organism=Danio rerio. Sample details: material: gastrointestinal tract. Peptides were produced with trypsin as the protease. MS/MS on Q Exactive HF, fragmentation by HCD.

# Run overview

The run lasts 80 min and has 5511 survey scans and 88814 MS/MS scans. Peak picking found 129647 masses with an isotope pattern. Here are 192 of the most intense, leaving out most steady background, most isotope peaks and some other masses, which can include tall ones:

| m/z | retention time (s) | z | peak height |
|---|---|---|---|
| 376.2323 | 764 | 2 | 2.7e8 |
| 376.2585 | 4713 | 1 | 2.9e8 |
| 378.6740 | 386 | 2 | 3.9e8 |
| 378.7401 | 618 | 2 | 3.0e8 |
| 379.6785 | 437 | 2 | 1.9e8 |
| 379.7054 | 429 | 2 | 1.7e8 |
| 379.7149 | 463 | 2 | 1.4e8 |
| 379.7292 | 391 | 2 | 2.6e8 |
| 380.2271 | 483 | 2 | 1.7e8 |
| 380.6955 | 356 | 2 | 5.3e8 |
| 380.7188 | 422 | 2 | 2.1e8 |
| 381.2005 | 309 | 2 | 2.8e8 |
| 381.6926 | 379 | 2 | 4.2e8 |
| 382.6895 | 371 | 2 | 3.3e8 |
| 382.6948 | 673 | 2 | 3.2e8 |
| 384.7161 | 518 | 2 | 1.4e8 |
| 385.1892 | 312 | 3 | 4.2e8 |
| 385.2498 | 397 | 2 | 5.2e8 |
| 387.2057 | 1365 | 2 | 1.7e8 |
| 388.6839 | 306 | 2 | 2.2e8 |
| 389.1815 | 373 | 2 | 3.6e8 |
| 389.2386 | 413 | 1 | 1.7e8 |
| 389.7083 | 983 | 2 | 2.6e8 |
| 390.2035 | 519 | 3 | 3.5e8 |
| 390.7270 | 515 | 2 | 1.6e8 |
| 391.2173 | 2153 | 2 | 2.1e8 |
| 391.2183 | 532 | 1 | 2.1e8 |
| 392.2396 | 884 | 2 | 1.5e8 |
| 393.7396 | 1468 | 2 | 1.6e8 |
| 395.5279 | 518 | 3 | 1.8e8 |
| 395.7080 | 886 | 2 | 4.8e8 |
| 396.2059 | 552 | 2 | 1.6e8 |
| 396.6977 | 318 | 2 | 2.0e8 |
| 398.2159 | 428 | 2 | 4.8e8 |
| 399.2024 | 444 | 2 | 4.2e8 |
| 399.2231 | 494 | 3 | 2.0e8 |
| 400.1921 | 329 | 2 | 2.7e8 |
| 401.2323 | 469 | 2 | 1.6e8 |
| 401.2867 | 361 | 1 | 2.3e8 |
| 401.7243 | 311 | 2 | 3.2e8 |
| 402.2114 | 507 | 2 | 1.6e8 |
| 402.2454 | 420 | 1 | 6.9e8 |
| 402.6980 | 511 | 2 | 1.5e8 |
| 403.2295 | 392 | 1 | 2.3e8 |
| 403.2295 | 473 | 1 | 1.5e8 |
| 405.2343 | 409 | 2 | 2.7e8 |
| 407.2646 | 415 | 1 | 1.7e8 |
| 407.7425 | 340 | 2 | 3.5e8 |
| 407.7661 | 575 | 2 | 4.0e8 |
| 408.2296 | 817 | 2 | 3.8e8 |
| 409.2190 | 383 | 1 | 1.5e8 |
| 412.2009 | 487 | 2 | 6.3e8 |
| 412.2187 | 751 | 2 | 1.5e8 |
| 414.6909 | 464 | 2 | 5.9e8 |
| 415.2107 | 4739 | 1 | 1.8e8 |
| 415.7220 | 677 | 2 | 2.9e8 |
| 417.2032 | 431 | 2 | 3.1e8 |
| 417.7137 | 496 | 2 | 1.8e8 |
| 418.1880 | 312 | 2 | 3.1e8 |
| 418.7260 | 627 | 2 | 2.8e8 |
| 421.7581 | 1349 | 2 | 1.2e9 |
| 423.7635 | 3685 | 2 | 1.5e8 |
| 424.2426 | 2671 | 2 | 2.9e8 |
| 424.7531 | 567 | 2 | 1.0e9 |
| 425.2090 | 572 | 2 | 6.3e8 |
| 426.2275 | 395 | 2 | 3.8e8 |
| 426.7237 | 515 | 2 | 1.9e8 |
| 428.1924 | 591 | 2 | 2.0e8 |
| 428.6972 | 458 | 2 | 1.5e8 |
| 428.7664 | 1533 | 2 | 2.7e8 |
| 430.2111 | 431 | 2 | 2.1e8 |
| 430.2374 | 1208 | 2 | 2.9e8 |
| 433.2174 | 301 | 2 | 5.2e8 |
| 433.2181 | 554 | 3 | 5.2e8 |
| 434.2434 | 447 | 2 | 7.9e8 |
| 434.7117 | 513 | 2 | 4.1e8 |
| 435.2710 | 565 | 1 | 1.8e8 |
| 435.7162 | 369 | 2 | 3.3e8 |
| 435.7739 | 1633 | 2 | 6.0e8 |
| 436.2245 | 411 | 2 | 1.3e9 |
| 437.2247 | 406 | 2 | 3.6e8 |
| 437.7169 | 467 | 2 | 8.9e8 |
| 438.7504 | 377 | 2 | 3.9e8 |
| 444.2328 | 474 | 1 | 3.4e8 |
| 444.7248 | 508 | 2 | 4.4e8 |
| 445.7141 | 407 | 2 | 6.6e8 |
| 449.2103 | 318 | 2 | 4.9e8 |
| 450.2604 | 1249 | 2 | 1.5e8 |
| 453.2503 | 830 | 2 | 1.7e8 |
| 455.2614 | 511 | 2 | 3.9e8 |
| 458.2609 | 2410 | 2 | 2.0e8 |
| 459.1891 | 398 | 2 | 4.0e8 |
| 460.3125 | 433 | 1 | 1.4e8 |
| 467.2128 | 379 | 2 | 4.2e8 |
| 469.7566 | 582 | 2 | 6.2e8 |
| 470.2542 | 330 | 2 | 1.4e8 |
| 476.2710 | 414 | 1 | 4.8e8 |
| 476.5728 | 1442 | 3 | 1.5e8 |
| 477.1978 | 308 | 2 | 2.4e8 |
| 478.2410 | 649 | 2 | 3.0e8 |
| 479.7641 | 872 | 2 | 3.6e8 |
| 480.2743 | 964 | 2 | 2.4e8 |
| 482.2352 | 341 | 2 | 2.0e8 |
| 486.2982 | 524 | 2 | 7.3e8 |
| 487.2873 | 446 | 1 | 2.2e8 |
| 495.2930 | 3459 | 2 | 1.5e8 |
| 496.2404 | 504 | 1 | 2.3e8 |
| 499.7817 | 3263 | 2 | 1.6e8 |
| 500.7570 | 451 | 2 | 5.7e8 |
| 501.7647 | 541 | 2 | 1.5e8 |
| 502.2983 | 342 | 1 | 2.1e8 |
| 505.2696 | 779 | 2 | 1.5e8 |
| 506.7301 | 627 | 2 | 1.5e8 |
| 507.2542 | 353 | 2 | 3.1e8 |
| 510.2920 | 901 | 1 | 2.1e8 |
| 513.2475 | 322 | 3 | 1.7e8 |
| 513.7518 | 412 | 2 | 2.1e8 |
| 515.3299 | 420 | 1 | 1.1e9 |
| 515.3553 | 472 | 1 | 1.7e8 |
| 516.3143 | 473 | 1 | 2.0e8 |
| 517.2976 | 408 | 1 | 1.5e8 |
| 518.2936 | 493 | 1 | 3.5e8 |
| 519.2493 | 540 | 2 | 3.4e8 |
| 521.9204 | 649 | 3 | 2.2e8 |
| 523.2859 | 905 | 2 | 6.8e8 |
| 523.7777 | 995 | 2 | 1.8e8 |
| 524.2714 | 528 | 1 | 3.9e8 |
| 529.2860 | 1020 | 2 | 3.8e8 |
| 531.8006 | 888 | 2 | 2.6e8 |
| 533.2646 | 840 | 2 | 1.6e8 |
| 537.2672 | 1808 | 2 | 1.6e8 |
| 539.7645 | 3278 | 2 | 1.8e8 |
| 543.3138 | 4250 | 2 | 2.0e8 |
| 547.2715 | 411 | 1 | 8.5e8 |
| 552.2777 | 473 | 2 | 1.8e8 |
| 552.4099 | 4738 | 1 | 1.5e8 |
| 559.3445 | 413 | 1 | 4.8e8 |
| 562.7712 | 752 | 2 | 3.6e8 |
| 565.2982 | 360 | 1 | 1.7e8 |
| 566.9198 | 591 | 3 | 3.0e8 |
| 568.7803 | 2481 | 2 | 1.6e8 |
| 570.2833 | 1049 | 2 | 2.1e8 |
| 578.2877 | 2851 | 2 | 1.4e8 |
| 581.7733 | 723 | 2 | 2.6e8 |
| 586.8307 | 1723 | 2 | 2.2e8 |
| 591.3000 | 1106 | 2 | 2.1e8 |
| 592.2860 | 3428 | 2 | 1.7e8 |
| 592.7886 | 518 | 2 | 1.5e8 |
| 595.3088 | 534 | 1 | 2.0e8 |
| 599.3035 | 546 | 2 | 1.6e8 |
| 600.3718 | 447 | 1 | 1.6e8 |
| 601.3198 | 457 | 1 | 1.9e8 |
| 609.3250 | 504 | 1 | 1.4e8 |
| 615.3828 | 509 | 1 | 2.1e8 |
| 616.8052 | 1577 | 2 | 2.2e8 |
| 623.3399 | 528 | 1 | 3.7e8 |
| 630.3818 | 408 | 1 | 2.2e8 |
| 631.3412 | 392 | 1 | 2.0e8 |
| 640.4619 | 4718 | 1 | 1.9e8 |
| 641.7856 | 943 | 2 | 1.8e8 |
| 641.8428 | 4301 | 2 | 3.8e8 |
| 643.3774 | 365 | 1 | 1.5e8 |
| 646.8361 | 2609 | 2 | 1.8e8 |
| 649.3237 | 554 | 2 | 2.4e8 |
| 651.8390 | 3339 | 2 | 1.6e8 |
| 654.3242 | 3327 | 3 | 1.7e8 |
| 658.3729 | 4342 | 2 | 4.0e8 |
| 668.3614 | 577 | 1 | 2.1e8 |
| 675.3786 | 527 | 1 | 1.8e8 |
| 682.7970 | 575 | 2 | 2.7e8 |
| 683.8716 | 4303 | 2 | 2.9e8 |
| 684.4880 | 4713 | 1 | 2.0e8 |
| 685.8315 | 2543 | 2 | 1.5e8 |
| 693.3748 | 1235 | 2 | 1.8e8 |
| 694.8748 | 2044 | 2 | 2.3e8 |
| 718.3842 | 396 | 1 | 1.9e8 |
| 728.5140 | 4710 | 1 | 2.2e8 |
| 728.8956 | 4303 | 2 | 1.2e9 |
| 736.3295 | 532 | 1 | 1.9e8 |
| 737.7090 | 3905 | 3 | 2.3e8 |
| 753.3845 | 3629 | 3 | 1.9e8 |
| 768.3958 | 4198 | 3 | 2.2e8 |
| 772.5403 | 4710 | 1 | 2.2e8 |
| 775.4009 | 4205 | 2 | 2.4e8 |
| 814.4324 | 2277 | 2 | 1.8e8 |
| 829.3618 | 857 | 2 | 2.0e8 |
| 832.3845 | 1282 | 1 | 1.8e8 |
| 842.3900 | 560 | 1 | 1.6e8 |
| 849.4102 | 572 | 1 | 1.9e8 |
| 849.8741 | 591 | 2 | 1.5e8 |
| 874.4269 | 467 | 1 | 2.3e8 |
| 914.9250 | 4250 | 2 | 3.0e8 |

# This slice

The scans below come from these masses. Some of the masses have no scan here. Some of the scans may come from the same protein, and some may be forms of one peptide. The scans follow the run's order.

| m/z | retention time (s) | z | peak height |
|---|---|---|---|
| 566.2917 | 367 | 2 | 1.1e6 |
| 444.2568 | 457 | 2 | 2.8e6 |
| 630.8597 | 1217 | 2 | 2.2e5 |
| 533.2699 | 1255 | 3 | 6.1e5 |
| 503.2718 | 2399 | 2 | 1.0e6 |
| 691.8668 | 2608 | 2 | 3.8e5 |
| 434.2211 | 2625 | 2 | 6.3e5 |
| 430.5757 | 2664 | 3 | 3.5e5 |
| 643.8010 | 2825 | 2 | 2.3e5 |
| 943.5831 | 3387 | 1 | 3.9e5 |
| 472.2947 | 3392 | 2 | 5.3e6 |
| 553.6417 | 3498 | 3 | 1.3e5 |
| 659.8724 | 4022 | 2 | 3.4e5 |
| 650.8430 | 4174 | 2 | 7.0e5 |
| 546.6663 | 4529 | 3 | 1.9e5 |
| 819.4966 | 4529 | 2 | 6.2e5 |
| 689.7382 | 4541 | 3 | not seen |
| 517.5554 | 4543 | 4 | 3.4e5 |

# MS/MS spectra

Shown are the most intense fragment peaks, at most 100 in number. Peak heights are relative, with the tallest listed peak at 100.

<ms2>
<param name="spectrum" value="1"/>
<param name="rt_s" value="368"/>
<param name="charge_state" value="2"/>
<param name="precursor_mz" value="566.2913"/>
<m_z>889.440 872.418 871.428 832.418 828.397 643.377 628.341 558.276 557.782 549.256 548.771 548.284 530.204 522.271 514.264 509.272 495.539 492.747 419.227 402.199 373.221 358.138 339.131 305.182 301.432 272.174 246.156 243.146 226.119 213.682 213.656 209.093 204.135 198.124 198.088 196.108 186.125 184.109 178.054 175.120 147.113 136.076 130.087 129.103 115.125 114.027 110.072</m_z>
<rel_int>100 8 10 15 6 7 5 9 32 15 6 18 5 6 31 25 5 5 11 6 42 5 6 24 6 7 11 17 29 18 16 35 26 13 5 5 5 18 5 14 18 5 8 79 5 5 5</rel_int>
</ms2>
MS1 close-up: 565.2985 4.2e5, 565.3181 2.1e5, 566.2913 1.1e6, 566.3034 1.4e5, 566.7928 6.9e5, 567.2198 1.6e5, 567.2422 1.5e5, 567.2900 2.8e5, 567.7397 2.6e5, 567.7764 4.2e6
Assignments:
m/z 889.440: y9
m/z 129.103: y1-H2O
m/z 557.782: precursor-NH3++
m/z 226.119: b2-NH3
m/z 204.135: y2
m/z 509.272: y10++
m/z 305.182: y3
m/z 147.113: y1
m/z 243.146: b2
m/z 832.418: y8
m/z 419.227: y4
m/z 871.428: y9-H2O
m/z 130.087: y1-NH3
m/z 872.418: y9-NH3
m/z 272.174: a3
m/z 402.199: y4-NH3
m/z 358.138: GGNE internal
m/z 186.125: y2-H2O
ID: NKGGNELNTGK
ID confidence: 0.99
Other candidates: -

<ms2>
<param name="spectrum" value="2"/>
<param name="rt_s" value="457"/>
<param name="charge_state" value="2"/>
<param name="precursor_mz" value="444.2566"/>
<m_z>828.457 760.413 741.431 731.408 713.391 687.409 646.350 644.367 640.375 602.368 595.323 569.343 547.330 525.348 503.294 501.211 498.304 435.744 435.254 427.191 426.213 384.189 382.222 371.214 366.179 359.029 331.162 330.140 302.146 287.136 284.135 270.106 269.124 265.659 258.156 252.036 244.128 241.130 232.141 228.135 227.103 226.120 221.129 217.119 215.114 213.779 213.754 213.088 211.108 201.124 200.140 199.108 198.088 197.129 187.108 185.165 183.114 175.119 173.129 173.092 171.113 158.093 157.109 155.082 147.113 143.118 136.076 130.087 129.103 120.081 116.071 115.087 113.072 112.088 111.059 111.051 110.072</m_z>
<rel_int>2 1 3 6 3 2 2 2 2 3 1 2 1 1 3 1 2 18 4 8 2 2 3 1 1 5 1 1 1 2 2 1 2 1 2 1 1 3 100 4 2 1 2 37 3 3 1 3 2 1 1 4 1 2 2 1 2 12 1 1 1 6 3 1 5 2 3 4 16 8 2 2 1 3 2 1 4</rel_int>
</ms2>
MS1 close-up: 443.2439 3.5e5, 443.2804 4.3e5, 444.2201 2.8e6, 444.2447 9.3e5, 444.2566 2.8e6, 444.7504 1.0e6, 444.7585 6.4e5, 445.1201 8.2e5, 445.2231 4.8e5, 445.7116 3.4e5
Assignments:
m/z 232.141: y2
m/z 435.744: precursor-NH3++
m/z 175.119: y1
m/z 731.408: y7
m/z 158.093: y1-NH3
m/z 435.254: precursor-H2O++
m/z 602.368: y6
m/z 215.114: y2-NH3
m/z 112.088: Imm-R-NH3
m/z 713.391: b7
m/z 503.294: y5
m/z 157.109: y1-H2O
m/z 498.304: b4
m/z 569.343: b5
m/z 258.156: a2
m/z 269.124: b2-NH3
m/z 302.146: y3-NH3
ID: REVLASGR
ID confidence: 0.99
Other candidates: -

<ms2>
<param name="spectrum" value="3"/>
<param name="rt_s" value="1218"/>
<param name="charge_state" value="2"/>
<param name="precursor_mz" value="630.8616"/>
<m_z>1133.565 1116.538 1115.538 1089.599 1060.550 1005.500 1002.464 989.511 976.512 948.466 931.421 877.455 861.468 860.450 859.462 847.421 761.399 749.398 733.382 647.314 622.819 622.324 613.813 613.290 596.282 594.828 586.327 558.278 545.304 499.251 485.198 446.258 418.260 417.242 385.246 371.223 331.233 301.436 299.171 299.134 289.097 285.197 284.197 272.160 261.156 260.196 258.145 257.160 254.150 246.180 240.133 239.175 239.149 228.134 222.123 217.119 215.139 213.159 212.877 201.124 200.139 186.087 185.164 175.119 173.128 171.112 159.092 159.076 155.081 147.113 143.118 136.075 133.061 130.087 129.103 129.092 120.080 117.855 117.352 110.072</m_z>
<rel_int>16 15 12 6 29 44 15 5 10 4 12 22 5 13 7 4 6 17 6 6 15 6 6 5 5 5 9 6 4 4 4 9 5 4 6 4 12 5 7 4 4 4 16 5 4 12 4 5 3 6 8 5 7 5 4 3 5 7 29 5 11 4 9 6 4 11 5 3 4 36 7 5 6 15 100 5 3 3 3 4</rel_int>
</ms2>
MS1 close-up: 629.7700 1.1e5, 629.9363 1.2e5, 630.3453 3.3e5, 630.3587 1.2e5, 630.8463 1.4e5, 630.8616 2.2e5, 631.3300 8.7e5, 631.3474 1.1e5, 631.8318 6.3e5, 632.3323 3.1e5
Assignments:
m/z 129.103: y1-H2O
m/z 147.113: y1
m/z 877.455: y7
m/z 749.398: y6
m/z 284.197: b3
m/z 130.087: y1-NH3
m/z 860.450: b8
m/z 171.112: b2
m/z 976.512: y8
m/z 586.327: y5
m/z 143.118: a2
m/z 1089.599: y9
m/z 136.075: Imm-Y
m/z 545.304: y9++
ID: VALVQYGERPK at M+1
ID confidence: 0.99
Other candidates: -

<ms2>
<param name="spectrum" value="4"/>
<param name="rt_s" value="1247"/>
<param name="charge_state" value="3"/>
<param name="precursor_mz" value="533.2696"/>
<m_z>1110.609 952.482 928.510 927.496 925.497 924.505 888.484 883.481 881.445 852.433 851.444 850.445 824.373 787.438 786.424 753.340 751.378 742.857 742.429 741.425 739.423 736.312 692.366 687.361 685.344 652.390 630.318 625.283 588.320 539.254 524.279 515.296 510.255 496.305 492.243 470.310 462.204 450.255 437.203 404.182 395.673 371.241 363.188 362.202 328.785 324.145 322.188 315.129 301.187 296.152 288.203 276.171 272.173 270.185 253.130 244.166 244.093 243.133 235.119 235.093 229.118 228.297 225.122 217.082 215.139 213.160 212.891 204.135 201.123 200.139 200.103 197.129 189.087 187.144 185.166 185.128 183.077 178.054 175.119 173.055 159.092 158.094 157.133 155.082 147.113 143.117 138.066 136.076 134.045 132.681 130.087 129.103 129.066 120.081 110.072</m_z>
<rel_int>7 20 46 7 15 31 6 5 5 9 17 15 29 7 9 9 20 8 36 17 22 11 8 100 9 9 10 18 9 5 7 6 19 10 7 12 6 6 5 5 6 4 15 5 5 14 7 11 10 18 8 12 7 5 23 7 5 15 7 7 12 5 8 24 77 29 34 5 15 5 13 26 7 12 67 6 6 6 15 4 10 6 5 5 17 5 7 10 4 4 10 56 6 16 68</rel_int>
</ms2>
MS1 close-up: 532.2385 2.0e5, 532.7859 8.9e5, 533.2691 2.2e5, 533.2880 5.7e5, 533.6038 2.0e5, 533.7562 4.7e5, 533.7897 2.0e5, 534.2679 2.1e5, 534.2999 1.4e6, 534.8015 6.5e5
Assignments:
m/z 110.072: Imm-H
m/z 924.505: y9
m/z 739.423: y7
m/z 850.445: y8-NH3
m/z 175.119: y1
m/z 201.123: a2
m/z 229.118: b2
m/z 652.390: y6
m/z 685.344: y14++
m/z 742.857: y15++
m/z 288.203: y2
m/z 1110.609: y11
m/z 158.094: y1-NH3
ID: IDGSDSVGQSGVAHIR
ID confidence: 0.95
Other candidates: -

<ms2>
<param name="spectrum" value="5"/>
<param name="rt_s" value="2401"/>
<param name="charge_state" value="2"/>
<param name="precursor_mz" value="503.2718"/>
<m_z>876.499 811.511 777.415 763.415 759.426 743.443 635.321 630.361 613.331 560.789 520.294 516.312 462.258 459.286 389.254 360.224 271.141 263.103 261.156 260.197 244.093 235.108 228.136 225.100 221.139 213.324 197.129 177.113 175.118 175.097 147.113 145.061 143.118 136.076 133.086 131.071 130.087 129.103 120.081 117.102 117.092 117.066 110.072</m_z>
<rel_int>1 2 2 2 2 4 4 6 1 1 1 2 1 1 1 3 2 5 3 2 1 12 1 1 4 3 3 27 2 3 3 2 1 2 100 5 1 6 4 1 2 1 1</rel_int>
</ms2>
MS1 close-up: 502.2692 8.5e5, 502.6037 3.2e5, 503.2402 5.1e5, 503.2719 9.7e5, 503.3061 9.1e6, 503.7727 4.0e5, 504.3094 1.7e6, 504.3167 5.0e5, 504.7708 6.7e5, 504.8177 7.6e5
Assignments:
m/z 235.108: a2
m/z 129.103: y1-H2O
m/z 630.361: y6
m/z 263.103: b2
m/z 743.443: y7
m/z 120.081: Imm-F
m/z 147.113: y1
m/z 261.156: y2
m/z 360.224: y3
m/z 516.312: y5
m/z 130.087: y1-NH3
m/z 613.331: y6-NH3
ID: DFINGVVNK
ID confidence: 0.99
Other candidates: -

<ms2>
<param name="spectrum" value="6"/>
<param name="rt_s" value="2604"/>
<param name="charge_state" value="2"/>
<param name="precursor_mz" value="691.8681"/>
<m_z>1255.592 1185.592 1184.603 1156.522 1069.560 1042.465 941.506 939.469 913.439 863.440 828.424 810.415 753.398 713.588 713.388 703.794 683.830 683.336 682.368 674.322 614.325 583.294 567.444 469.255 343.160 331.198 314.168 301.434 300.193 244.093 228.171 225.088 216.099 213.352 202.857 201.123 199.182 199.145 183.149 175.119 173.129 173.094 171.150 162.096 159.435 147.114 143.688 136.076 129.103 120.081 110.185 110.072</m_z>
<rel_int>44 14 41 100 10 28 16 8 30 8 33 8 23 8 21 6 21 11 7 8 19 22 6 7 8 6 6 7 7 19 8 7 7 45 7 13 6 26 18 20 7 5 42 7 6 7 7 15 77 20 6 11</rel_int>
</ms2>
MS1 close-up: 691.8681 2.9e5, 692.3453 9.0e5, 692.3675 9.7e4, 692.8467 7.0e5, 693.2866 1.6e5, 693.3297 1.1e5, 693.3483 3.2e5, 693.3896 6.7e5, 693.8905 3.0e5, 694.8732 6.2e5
Assignments:
m/z 171.150: a2
m/z 1184.603: y10
m/z 828.424: y7
m/z 199.145: b2
m/z 713.388: y6
m/z 614.325: y5
m/z 941.506: y8
m/z 1069.560: y9
m/z 810.415: y7-H2O
m/z 343.160: y3-H2O
m/z 314.168: b3
ID: VVDQLDVRPDQV
ID confidence: 0.98
Other candidates: -

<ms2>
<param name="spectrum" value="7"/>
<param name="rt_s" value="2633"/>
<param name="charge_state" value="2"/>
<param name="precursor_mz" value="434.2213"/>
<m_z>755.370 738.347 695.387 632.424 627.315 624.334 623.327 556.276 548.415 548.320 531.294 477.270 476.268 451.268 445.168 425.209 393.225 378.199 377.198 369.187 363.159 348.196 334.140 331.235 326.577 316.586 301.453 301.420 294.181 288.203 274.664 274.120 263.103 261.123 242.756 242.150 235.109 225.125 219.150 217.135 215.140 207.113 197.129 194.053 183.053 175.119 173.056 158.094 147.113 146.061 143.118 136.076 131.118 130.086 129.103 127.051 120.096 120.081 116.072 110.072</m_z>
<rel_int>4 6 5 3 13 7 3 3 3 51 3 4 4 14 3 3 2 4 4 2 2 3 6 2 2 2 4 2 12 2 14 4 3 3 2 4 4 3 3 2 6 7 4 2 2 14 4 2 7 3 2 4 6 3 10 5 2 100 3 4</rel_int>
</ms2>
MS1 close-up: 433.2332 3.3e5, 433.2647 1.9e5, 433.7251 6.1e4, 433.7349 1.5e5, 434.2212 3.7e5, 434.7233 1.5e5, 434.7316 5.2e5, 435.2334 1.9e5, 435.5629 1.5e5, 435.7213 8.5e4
Assignments:
m/z 120.081: Imm-F
m/z 548.320: y4
m/z 274.664: y4++
m/z 175.119: y1
m/z 451.268: y3
m/z 695.387: y5
m/z 173.056: b2
m/z 235.109: DF-CO internal
m/z 136.076: Imm-Y
m/z 263.103: DF internal
m/z 348.196: y5++
m/z 261.123: PY internal
m/z 531.294: y4-NH3
m/z 288.203: y2
m/z 158.094: y1-NH3
ID: GDFPYIR
ID confidence: 0.98
Other candidates: -

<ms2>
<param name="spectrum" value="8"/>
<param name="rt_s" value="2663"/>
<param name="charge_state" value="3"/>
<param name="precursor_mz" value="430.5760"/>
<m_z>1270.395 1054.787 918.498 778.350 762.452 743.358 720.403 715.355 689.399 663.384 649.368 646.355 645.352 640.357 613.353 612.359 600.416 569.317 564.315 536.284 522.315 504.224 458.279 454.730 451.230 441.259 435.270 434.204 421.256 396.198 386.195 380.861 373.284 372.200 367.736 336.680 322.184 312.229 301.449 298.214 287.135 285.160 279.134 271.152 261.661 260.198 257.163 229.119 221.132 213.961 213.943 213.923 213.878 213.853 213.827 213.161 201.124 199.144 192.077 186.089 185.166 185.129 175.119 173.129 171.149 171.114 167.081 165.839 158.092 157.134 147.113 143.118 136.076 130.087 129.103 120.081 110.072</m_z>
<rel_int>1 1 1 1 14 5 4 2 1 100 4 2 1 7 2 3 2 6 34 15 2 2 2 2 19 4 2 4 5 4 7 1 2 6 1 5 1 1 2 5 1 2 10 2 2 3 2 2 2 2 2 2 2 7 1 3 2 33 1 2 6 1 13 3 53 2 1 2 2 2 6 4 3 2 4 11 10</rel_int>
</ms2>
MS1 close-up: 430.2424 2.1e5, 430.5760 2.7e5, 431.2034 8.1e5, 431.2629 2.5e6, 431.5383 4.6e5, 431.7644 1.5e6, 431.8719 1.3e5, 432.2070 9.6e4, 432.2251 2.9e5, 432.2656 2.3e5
Assignments:
m/z 536.284: y4
m/z 175.119: y1
m/z 120.081: Imm-F
m/z 640.357: b6
m/z 569.317: b5
m/z 421.256: y3
m/z 649.368: y5
m/z 441.259: b4
m/z 720.403: y6
m/z 612.359: a6
m/z 158.092: y1-NH3
m/z 285.160: b5++
m/z 221.132: b4++
m/z 271.152: b2
m/z 257.163: y2-NH3
ID: RNLGQAIDFVR at M+1
ID confidence: 0.99
Other candidates: -

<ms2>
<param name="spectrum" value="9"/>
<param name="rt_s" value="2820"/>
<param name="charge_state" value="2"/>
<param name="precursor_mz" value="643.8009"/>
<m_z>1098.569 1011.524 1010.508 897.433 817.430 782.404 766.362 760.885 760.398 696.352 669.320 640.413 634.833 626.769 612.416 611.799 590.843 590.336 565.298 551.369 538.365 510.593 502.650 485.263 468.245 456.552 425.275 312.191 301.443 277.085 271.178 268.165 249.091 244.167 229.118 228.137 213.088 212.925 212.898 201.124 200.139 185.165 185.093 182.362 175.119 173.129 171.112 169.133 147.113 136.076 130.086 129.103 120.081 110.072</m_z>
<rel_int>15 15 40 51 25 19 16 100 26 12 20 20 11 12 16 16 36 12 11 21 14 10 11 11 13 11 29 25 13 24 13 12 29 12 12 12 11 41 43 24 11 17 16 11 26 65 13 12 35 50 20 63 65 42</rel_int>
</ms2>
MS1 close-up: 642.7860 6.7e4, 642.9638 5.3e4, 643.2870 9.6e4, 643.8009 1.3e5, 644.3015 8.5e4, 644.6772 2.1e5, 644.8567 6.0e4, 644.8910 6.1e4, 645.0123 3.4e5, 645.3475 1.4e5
Assignments:
m/z 120.081: Imm-F
m/z 129.103: y1-H2O
m/z 897.433: y8
m/z 1010.508: y9
m/z 147.113: y1
m/z 249.091: a2
m/z 277.085: b2
m/z 669.320: y6
m/z 130.086: y1-NH3
m/z 782.404: y7
m/z 611.799: precursor-CH4SO++
m/z 468.245: y4
m/z 213.088: b2-CH4SO
ID: M(ox)EIDLNSFSSK
ID confidence: 0.99
Other candidates: -

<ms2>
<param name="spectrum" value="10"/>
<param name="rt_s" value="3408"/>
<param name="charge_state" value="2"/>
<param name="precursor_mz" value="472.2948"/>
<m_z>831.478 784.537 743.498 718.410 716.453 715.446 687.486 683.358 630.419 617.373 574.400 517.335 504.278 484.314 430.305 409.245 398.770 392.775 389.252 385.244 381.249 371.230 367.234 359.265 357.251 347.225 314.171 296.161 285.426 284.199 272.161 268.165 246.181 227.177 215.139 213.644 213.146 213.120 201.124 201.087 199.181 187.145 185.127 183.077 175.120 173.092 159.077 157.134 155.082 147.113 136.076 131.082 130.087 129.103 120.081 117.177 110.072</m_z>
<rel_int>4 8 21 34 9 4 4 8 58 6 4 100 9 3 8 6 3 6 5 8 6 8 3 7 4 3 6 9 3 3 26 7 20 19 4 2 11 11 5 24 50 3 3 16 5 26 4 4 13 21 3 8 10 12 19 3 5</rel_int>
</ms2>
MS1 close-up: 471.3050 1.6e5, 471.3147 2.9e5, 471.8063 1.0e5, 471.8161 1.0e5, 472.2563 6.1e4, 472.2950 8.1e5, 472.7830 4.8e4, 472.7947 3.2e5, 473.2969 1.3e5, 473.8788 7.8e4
Assignments:
m/z 517.335: y5
m/z 630.419: y6
m/z 199.181: LI-CO internal
m/z 272.161: ISA internal
m/z 173.092: a2
m/z 201.087: b2
m/z 147.113: y1
m/z 743.498: y7
m/z 246.181: y2
m/z 227.177: LI internal
m/z 183.077: b2-H2O
m/z 129.103: y1-H2O
m/z 130.087: y1-NH3
m/z 296.161: b3-H2O
m/z 430.305: y4
m/z 131.082: SA-CO internal
m/z 385.244: ALIS internal
m/z 371.230: SALV internal
m/z 359.265: y3
m/z 314.171: b3
m/z 409.245: b4-H2O
m/z 201.124: IS internal
m/z 157.134: AL-CO internal
m/z 159.077: SA internal
m/z 185.127: AL internal
m/z 284.199: ALV internal
m/z 398.770: y8-H2O++
ID: EALISALVK
ID confidence: 0.99
Other candidates: -

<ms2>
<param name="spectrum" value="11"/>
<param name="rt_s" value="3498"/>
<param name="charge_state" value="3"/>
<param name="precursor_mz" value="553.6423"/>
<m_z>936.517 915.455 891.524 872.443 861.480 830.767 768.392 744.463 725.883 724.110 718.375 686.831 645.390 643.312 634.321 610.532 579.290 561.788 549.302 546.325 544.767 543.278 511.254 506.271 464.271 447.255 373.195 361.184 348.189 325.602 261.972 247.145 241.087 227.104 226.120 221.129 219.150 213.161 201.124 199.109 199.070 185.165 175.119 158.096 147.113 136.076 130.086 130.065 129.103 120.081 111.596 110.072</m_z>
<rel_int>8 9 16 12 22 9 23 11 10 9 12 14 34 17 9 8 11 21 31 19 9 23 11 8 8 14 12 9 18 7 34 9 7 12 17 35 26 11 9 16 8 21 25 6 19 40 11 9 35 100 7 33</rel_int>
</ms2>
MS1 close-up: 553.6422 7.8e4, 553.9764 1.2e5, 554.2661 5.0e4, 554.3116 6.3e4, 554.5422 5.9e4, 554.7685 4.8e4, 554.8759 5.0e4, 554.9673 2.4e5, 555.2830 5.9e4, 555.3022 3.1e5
Assignments:
m/z 120.081: Imm-F
m/z 129.103: y1-H2O
m/z 645.390: y7
m/z 768.392: b7
m/z 543.278: b5
m/z 546.325: y6
m/z 147.113: y1
m/z 348.189: y4
m/z 891.524: y9
m/z 447.255: y5
m/z 744.463: y8
m/z 130.086: y1-NH3
m/z 915.455: b8
ID: KEEGVPQFVVVVSGGK
ID confidence: 0.99
Other candidates: -

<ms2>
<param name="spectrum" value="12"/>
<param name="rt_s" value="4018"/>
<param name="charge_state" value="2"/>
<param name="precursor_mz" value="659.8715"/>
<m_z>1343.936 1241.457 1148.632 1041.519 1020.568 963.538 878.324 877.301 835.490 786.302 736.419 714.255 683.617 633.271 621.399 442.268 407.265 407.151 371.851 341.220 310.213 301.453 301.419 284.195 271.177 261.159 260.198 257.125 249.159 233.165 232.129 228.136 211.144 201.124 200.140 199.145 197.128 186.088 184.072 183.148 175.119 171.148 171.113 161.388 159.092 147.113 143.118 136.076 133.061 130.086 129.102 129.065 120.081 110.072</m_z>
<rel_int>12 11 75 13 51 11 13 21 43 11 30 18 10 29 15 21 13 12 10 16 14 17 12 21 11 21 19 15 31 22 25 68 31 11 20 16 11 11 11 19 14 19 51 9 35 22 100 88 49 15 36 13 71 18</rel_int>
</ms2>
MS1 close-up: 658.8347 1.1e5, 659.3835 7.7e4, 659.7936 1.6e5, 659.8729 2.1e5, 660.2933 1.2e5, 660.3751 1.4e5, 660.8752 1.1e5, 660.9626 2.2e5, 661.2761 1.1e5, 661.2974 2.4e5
Assignments:
m/z 143.118: a2
m/z 1148.632: y11
m/z 120.081: Imm-F
m/z 228.136: b3
m/z 1020.568: y9
m/z 171.113: b2
m/z 835.490: y7
m/z 129.102: y1-H2O
m/z 736.419: y6
m/z 147.113: y1
m/z 233.165: FL-CO internal
m/z 261.159: FL internal
m/z 200.140: a3
m/z 260.198: y2
m/z 130.086: y1-NH3
m/z 257.125: AGQ internal
m/z 621.399: y5
m/z 1041.519: b11-H2O
m/z 129.065: GA internal
m/z 407.265: y3
m/z 963.538: y8
m/z 186.088: GQ internal
ID: AVGAGQVDLTFLK
ID confidence: 0.99
Other candidates: -

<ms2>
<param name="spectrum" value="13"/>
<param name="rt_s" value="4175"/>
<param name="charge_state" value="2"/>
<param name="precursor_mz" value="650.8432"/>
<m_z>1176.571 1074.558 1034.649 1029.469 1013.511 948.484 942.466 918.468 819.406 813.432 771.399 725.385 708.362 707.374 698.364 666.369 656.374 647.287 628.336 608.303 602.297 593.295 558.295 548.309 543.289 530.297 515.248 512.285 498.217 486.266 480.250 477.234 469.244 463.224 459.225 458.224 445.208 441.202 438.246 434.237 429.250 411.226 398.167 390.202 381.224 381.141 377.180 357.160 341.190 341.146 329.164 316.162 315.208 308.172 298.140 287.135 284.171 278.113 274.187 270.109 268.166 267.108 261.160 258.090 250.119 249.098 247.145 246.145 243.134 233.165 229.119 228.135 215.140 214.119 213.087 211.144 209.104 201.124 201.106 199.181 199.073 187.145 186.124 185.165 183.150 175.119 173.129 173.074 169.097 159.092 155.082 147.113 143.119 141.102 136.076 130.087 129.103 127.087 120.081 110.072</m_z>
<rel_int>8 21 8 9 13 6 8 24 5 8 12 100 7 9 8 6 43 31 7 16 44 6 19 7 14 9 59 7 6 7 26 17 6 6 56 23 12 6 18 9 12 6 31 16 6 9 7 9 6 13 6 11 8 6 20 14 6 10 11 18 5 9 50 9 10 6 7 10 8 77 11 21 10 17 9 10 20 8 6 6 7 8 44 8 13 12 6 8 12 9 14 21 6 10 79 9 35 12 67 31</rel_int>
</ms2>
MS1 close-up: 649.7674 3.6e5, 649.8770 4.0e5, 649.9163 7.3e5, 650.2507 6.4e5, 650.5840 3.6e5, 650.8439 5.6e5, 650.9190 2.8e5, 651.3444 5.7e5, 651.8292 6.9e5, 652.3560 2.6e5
Assignments:
m/z 725.385: y7
m/z 233.165: a2
m/z 120.081: Imm-F
m/z 515.248: y5
m/z 459.225: b4-H2O
m/z 261.160: b2
m/z 398.167: GPDQ internal
m/z 458.224: y4
m/z 228.135: y2-H2O
m/z 558.295: b5-H2O
m/z 270.109: GPD internal
m/z 477.234: b4
m/z 390.202: b3
m/z 608.303: PIGPDQ internal
m/z 341.146: PDQ internal
m/z 229.119: y2-NH3
m/z 246.145: y2
m/z 707.374: y7-H2O
m/z 708.362: y7-NH3
m/z 628.336: y6
m/z 441.202: y4-NH3
m/z 498.217: y5-NH3
m/z 268.166: PIG internal
ID: FIESVPIGPDQV
ID confidence: 0.99
Other candidates: -

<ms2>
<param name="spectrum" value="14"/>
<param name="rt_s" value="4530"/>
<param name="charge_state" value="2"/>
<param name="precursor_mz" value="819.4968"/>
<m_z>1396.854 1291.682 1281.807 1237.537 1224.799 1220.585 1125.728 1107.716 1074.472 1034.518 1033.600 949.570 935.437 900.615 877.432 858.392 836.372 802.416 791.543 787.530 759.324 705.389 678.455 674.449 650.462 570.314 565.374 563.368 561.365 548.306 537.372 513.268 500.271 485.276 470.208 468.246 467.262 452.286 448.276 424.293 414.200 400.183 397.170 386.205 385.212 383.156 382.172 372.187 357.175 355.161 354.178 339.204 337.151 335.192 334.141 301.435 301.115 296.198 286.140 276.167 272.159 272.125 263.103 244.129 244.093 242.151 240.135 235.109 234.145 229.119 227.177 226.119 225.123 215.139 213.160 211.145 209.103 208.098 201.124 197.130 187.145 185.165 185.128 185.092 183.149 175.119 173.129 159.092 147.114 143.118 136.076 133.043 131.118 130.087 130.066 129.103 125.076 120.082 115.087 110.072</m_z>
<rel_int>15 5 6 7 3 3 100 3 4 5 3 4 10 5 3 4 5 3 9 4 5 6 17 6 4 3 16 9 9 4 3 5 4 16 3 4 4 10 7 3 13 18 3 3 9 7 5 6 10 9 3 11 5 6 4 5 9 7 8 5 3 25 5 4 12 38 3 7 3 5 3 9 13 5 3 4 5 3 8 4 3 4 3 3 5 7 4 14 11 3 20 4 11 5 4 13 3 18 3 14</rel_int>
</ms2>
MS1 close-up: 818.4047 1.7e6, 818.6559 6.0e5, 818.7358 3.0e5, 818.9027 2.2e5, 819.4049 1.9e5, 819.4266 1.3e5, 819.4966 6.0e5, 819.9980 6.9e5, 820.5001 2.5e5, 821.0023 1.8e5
Assignments:
m/z 1125.728: y10
m/z 242.151: b2
m/z 272.125: DGV internal
m/z 400.183: QDGV internal
m/z 678.455: PQLLLL internal
m/z 485.276: a5
m/z 565.374: PQLLL internal
m/z 1396.854: y13
m/z 129.103: y1-H2O
m/z 414.200: b4
m/z 225.123: b2-NH3
m/z 147.114: y1
m/z 339.204: PQL internal
m/z 452.286: PQLL internal
m/z 357.175: b3
m/z 561.365: y5
m/z 563.368: y10++
m/z 301.115: QDG internal
m/z 448.276: y4
m/z 674.449: y6
m/z 335.192: y3
m/z 1281.807: y12
m/z 513.268: b5
m/z 130.087: y1-NH3
m/z 900.615: y8
m/z 787.530: y7
m/z 234.145: y2
m/z 397.170: b4-NH3
m/z 1107.716: y10-H2O
m/z 386.205: a4
m/z 1224.799: y11
ID: IQDGVPQLLLLLTSK
ID confidence: 0.99
Other candidates: -

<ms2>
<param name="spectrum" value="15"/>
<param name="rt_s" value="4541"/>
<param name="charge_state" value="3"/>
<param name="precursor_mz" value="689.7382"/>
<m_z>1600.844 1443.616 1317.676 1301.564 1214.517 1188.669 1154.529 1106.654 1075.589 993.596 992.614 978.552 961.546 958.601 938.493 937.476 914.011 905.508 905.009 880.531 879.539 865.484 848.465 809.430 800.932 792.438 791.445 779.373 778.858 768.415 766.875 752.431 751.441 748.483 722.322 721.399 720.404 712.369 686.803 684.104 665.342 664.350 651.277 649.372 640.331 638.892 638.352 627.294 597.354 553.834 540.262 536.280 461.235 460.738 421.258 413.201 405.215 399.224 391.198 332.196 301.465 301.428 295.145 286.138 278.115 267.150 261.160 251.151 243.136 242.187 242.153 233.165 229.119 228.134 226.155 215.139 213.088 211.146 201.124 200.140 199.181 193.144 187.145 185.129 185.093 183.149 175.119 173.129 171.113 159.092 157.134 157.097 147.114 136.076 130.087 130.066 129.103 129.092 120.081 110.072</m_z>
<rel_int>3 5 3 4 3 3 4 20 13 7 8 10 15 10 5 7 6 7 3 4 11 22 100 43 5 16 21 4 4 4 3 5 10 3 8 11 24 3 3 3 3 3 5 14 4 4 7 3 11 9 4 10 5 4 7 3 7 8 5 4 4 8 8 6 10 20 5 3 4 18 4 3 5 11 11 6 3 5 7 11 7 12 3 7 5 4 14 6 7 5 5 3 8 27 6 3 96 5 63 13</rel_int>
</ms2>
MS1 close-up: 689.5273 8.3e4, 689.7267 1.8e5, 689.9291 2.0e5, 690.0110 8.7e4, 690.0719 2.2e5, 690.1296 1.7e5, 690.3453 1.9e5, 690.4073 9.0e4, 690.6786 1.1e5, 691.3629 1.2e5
Assignments:
m/z 848.465: y8
m/z 120.081: Imm-F
m/z 720.404: y6
m/z 791.445: y7
m/z 1106.654: b10
m/z 242.187: b2
m/z 792.438: y15-NH3++
m/z 961.546: y9
m/z 175.119: y1
m/z 649.372: y5
m/z 1075.589: y10
m/z 879.539: b8
m/z 536.280: y4
m/z 553.834: b10++
m/z 992.614: b9
m/z 421.258: y3
m/z 905.508: y17-NH3++ iso1
m/z 638.352: PKPSVE internal
m/z 800.932: y15++
m/z 640.331: PSVEIN internal
m/z 638.892: b12++
m/z 1600.844: y15
m/z 413.201: PSVE internal
m/z 1188.669: y11
m/z 905.009: y17-NH3++
ID: IKPKPSVEINIGAALDFVR
ID confidence: 0.99
Other candidates: -

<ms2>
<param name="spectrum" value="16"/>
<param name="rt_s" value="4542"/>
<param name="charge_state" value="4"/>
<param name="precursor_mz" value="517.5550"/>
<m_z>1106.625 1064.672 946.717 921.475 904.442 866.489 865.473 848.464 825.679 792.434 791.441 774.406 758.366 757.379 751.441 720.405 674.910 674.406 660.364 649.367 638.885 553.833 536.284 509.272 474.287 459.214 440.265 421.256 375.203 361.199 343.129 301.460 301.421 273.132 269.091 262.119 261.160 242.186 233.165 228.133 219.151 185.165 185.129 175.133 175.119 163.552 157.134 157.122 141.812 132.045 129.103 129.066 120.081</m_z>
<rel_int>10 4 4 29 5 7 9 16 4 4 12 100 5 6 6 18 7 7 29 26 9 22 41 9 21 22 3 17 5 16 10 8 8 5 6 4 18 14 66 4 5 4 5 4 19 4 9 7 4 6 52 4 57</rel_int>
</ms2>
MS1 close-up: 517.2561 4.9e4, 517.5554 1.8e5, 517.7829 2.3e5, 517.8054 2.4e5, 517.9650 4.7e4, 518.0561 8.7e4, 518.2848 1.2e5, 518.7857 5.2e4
The same neutral mass as scan 15, in a different charge state and at about the same time. Recurring here: scan 15's b12++, y1, y3, y4, y5, y6, y7 and y8.
Assignments:
m/z 120.081: Imm-F
m/z 536.284: y4
m/z 649.367: y5
m/z 553.833: b10++
m/z 175.119: y1
m/z 720.405: y6
m/z 421.256: y3
m/z 848.464: y8
m/z 242.186: b2
m/z 791.441: y7
m/z 157.134: AL-CO internal
m/z 638.885: b12++
m/z 674.910: b13++ iso1
m/z 674.406: b13++
m/z 185.129: AL internal
m/z 228.133: IN internal
m/z 129.066: GA internal
m/z 440.265: b8++
ID: IKPKPSVEINIGAALDFVR
ID confidence: 0.99
Other candidates: -

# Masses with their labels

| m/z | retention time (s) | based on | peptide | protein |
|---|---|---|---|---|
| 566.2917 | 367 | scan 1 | NKGGNELNTGK | col6a3 |
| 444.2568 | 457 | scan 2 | REVLASGR | col6a3 |
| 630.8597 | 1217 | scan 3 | VALVQYGERPK at M+1 | col6a3 |
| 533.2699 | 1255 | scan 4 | IDGSDSVGQSGVAHIR | col6a3 |
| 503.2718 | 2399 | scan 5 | DFINGVVNK | col6a3 |
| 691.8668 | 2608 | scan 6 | VVDQLDVRPDQV | col6a3 |
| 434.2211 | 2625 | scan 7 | GDFPYIR | col6a3 |
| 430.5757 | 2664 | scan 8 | RNLGQAIDFVR at M+1 | col6a3 |
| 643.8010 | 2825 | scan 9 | M(ox)EIDLNSFSSK | col6a3 |
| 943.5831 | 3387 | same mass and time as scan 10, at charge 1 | EALISALVK | col6a3 |
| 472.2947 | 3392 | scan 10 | EALISALVK | col6a3 |
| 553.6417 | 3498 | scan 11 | KEEGVPQFVVVVSGGK | col6a3 |
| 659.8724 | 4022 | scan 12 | AVGAGQVDLTFLK | col6a3 |
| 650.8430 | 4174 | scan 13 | FIESVPIGPDQV | col6a3 |
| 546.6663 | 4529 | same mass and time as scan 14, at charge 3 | IQDGVPQLLLLLTSK | col6a3 |
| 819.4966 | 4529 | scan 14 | IQDGVPQLLLLLTSK | col6a3 |
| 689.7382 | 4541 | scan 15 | IKPKPSVEINIGAALDFVR | col6a3 |
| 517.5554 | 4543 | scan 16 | IKPKPSVEINIGAALDFVR | col6a3 |

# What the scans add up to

- Scans 1, 2, 3, 4, 5, 6, 7, 8, 9, 10, 11, 12, 13, 14, 15 and 16: 15 peptides of Uncharacterized protein col6a3 isoform X1 (col6a3, A0AC58GGD6). These scans cover residues 257-268, 281-319, 331-345, 460-468, 575-587, 653-659, 11681-11699, 11703-11718, 11881-11891, 12015-12030, 12036-12047 and 12049-12059 of its 13818 residues.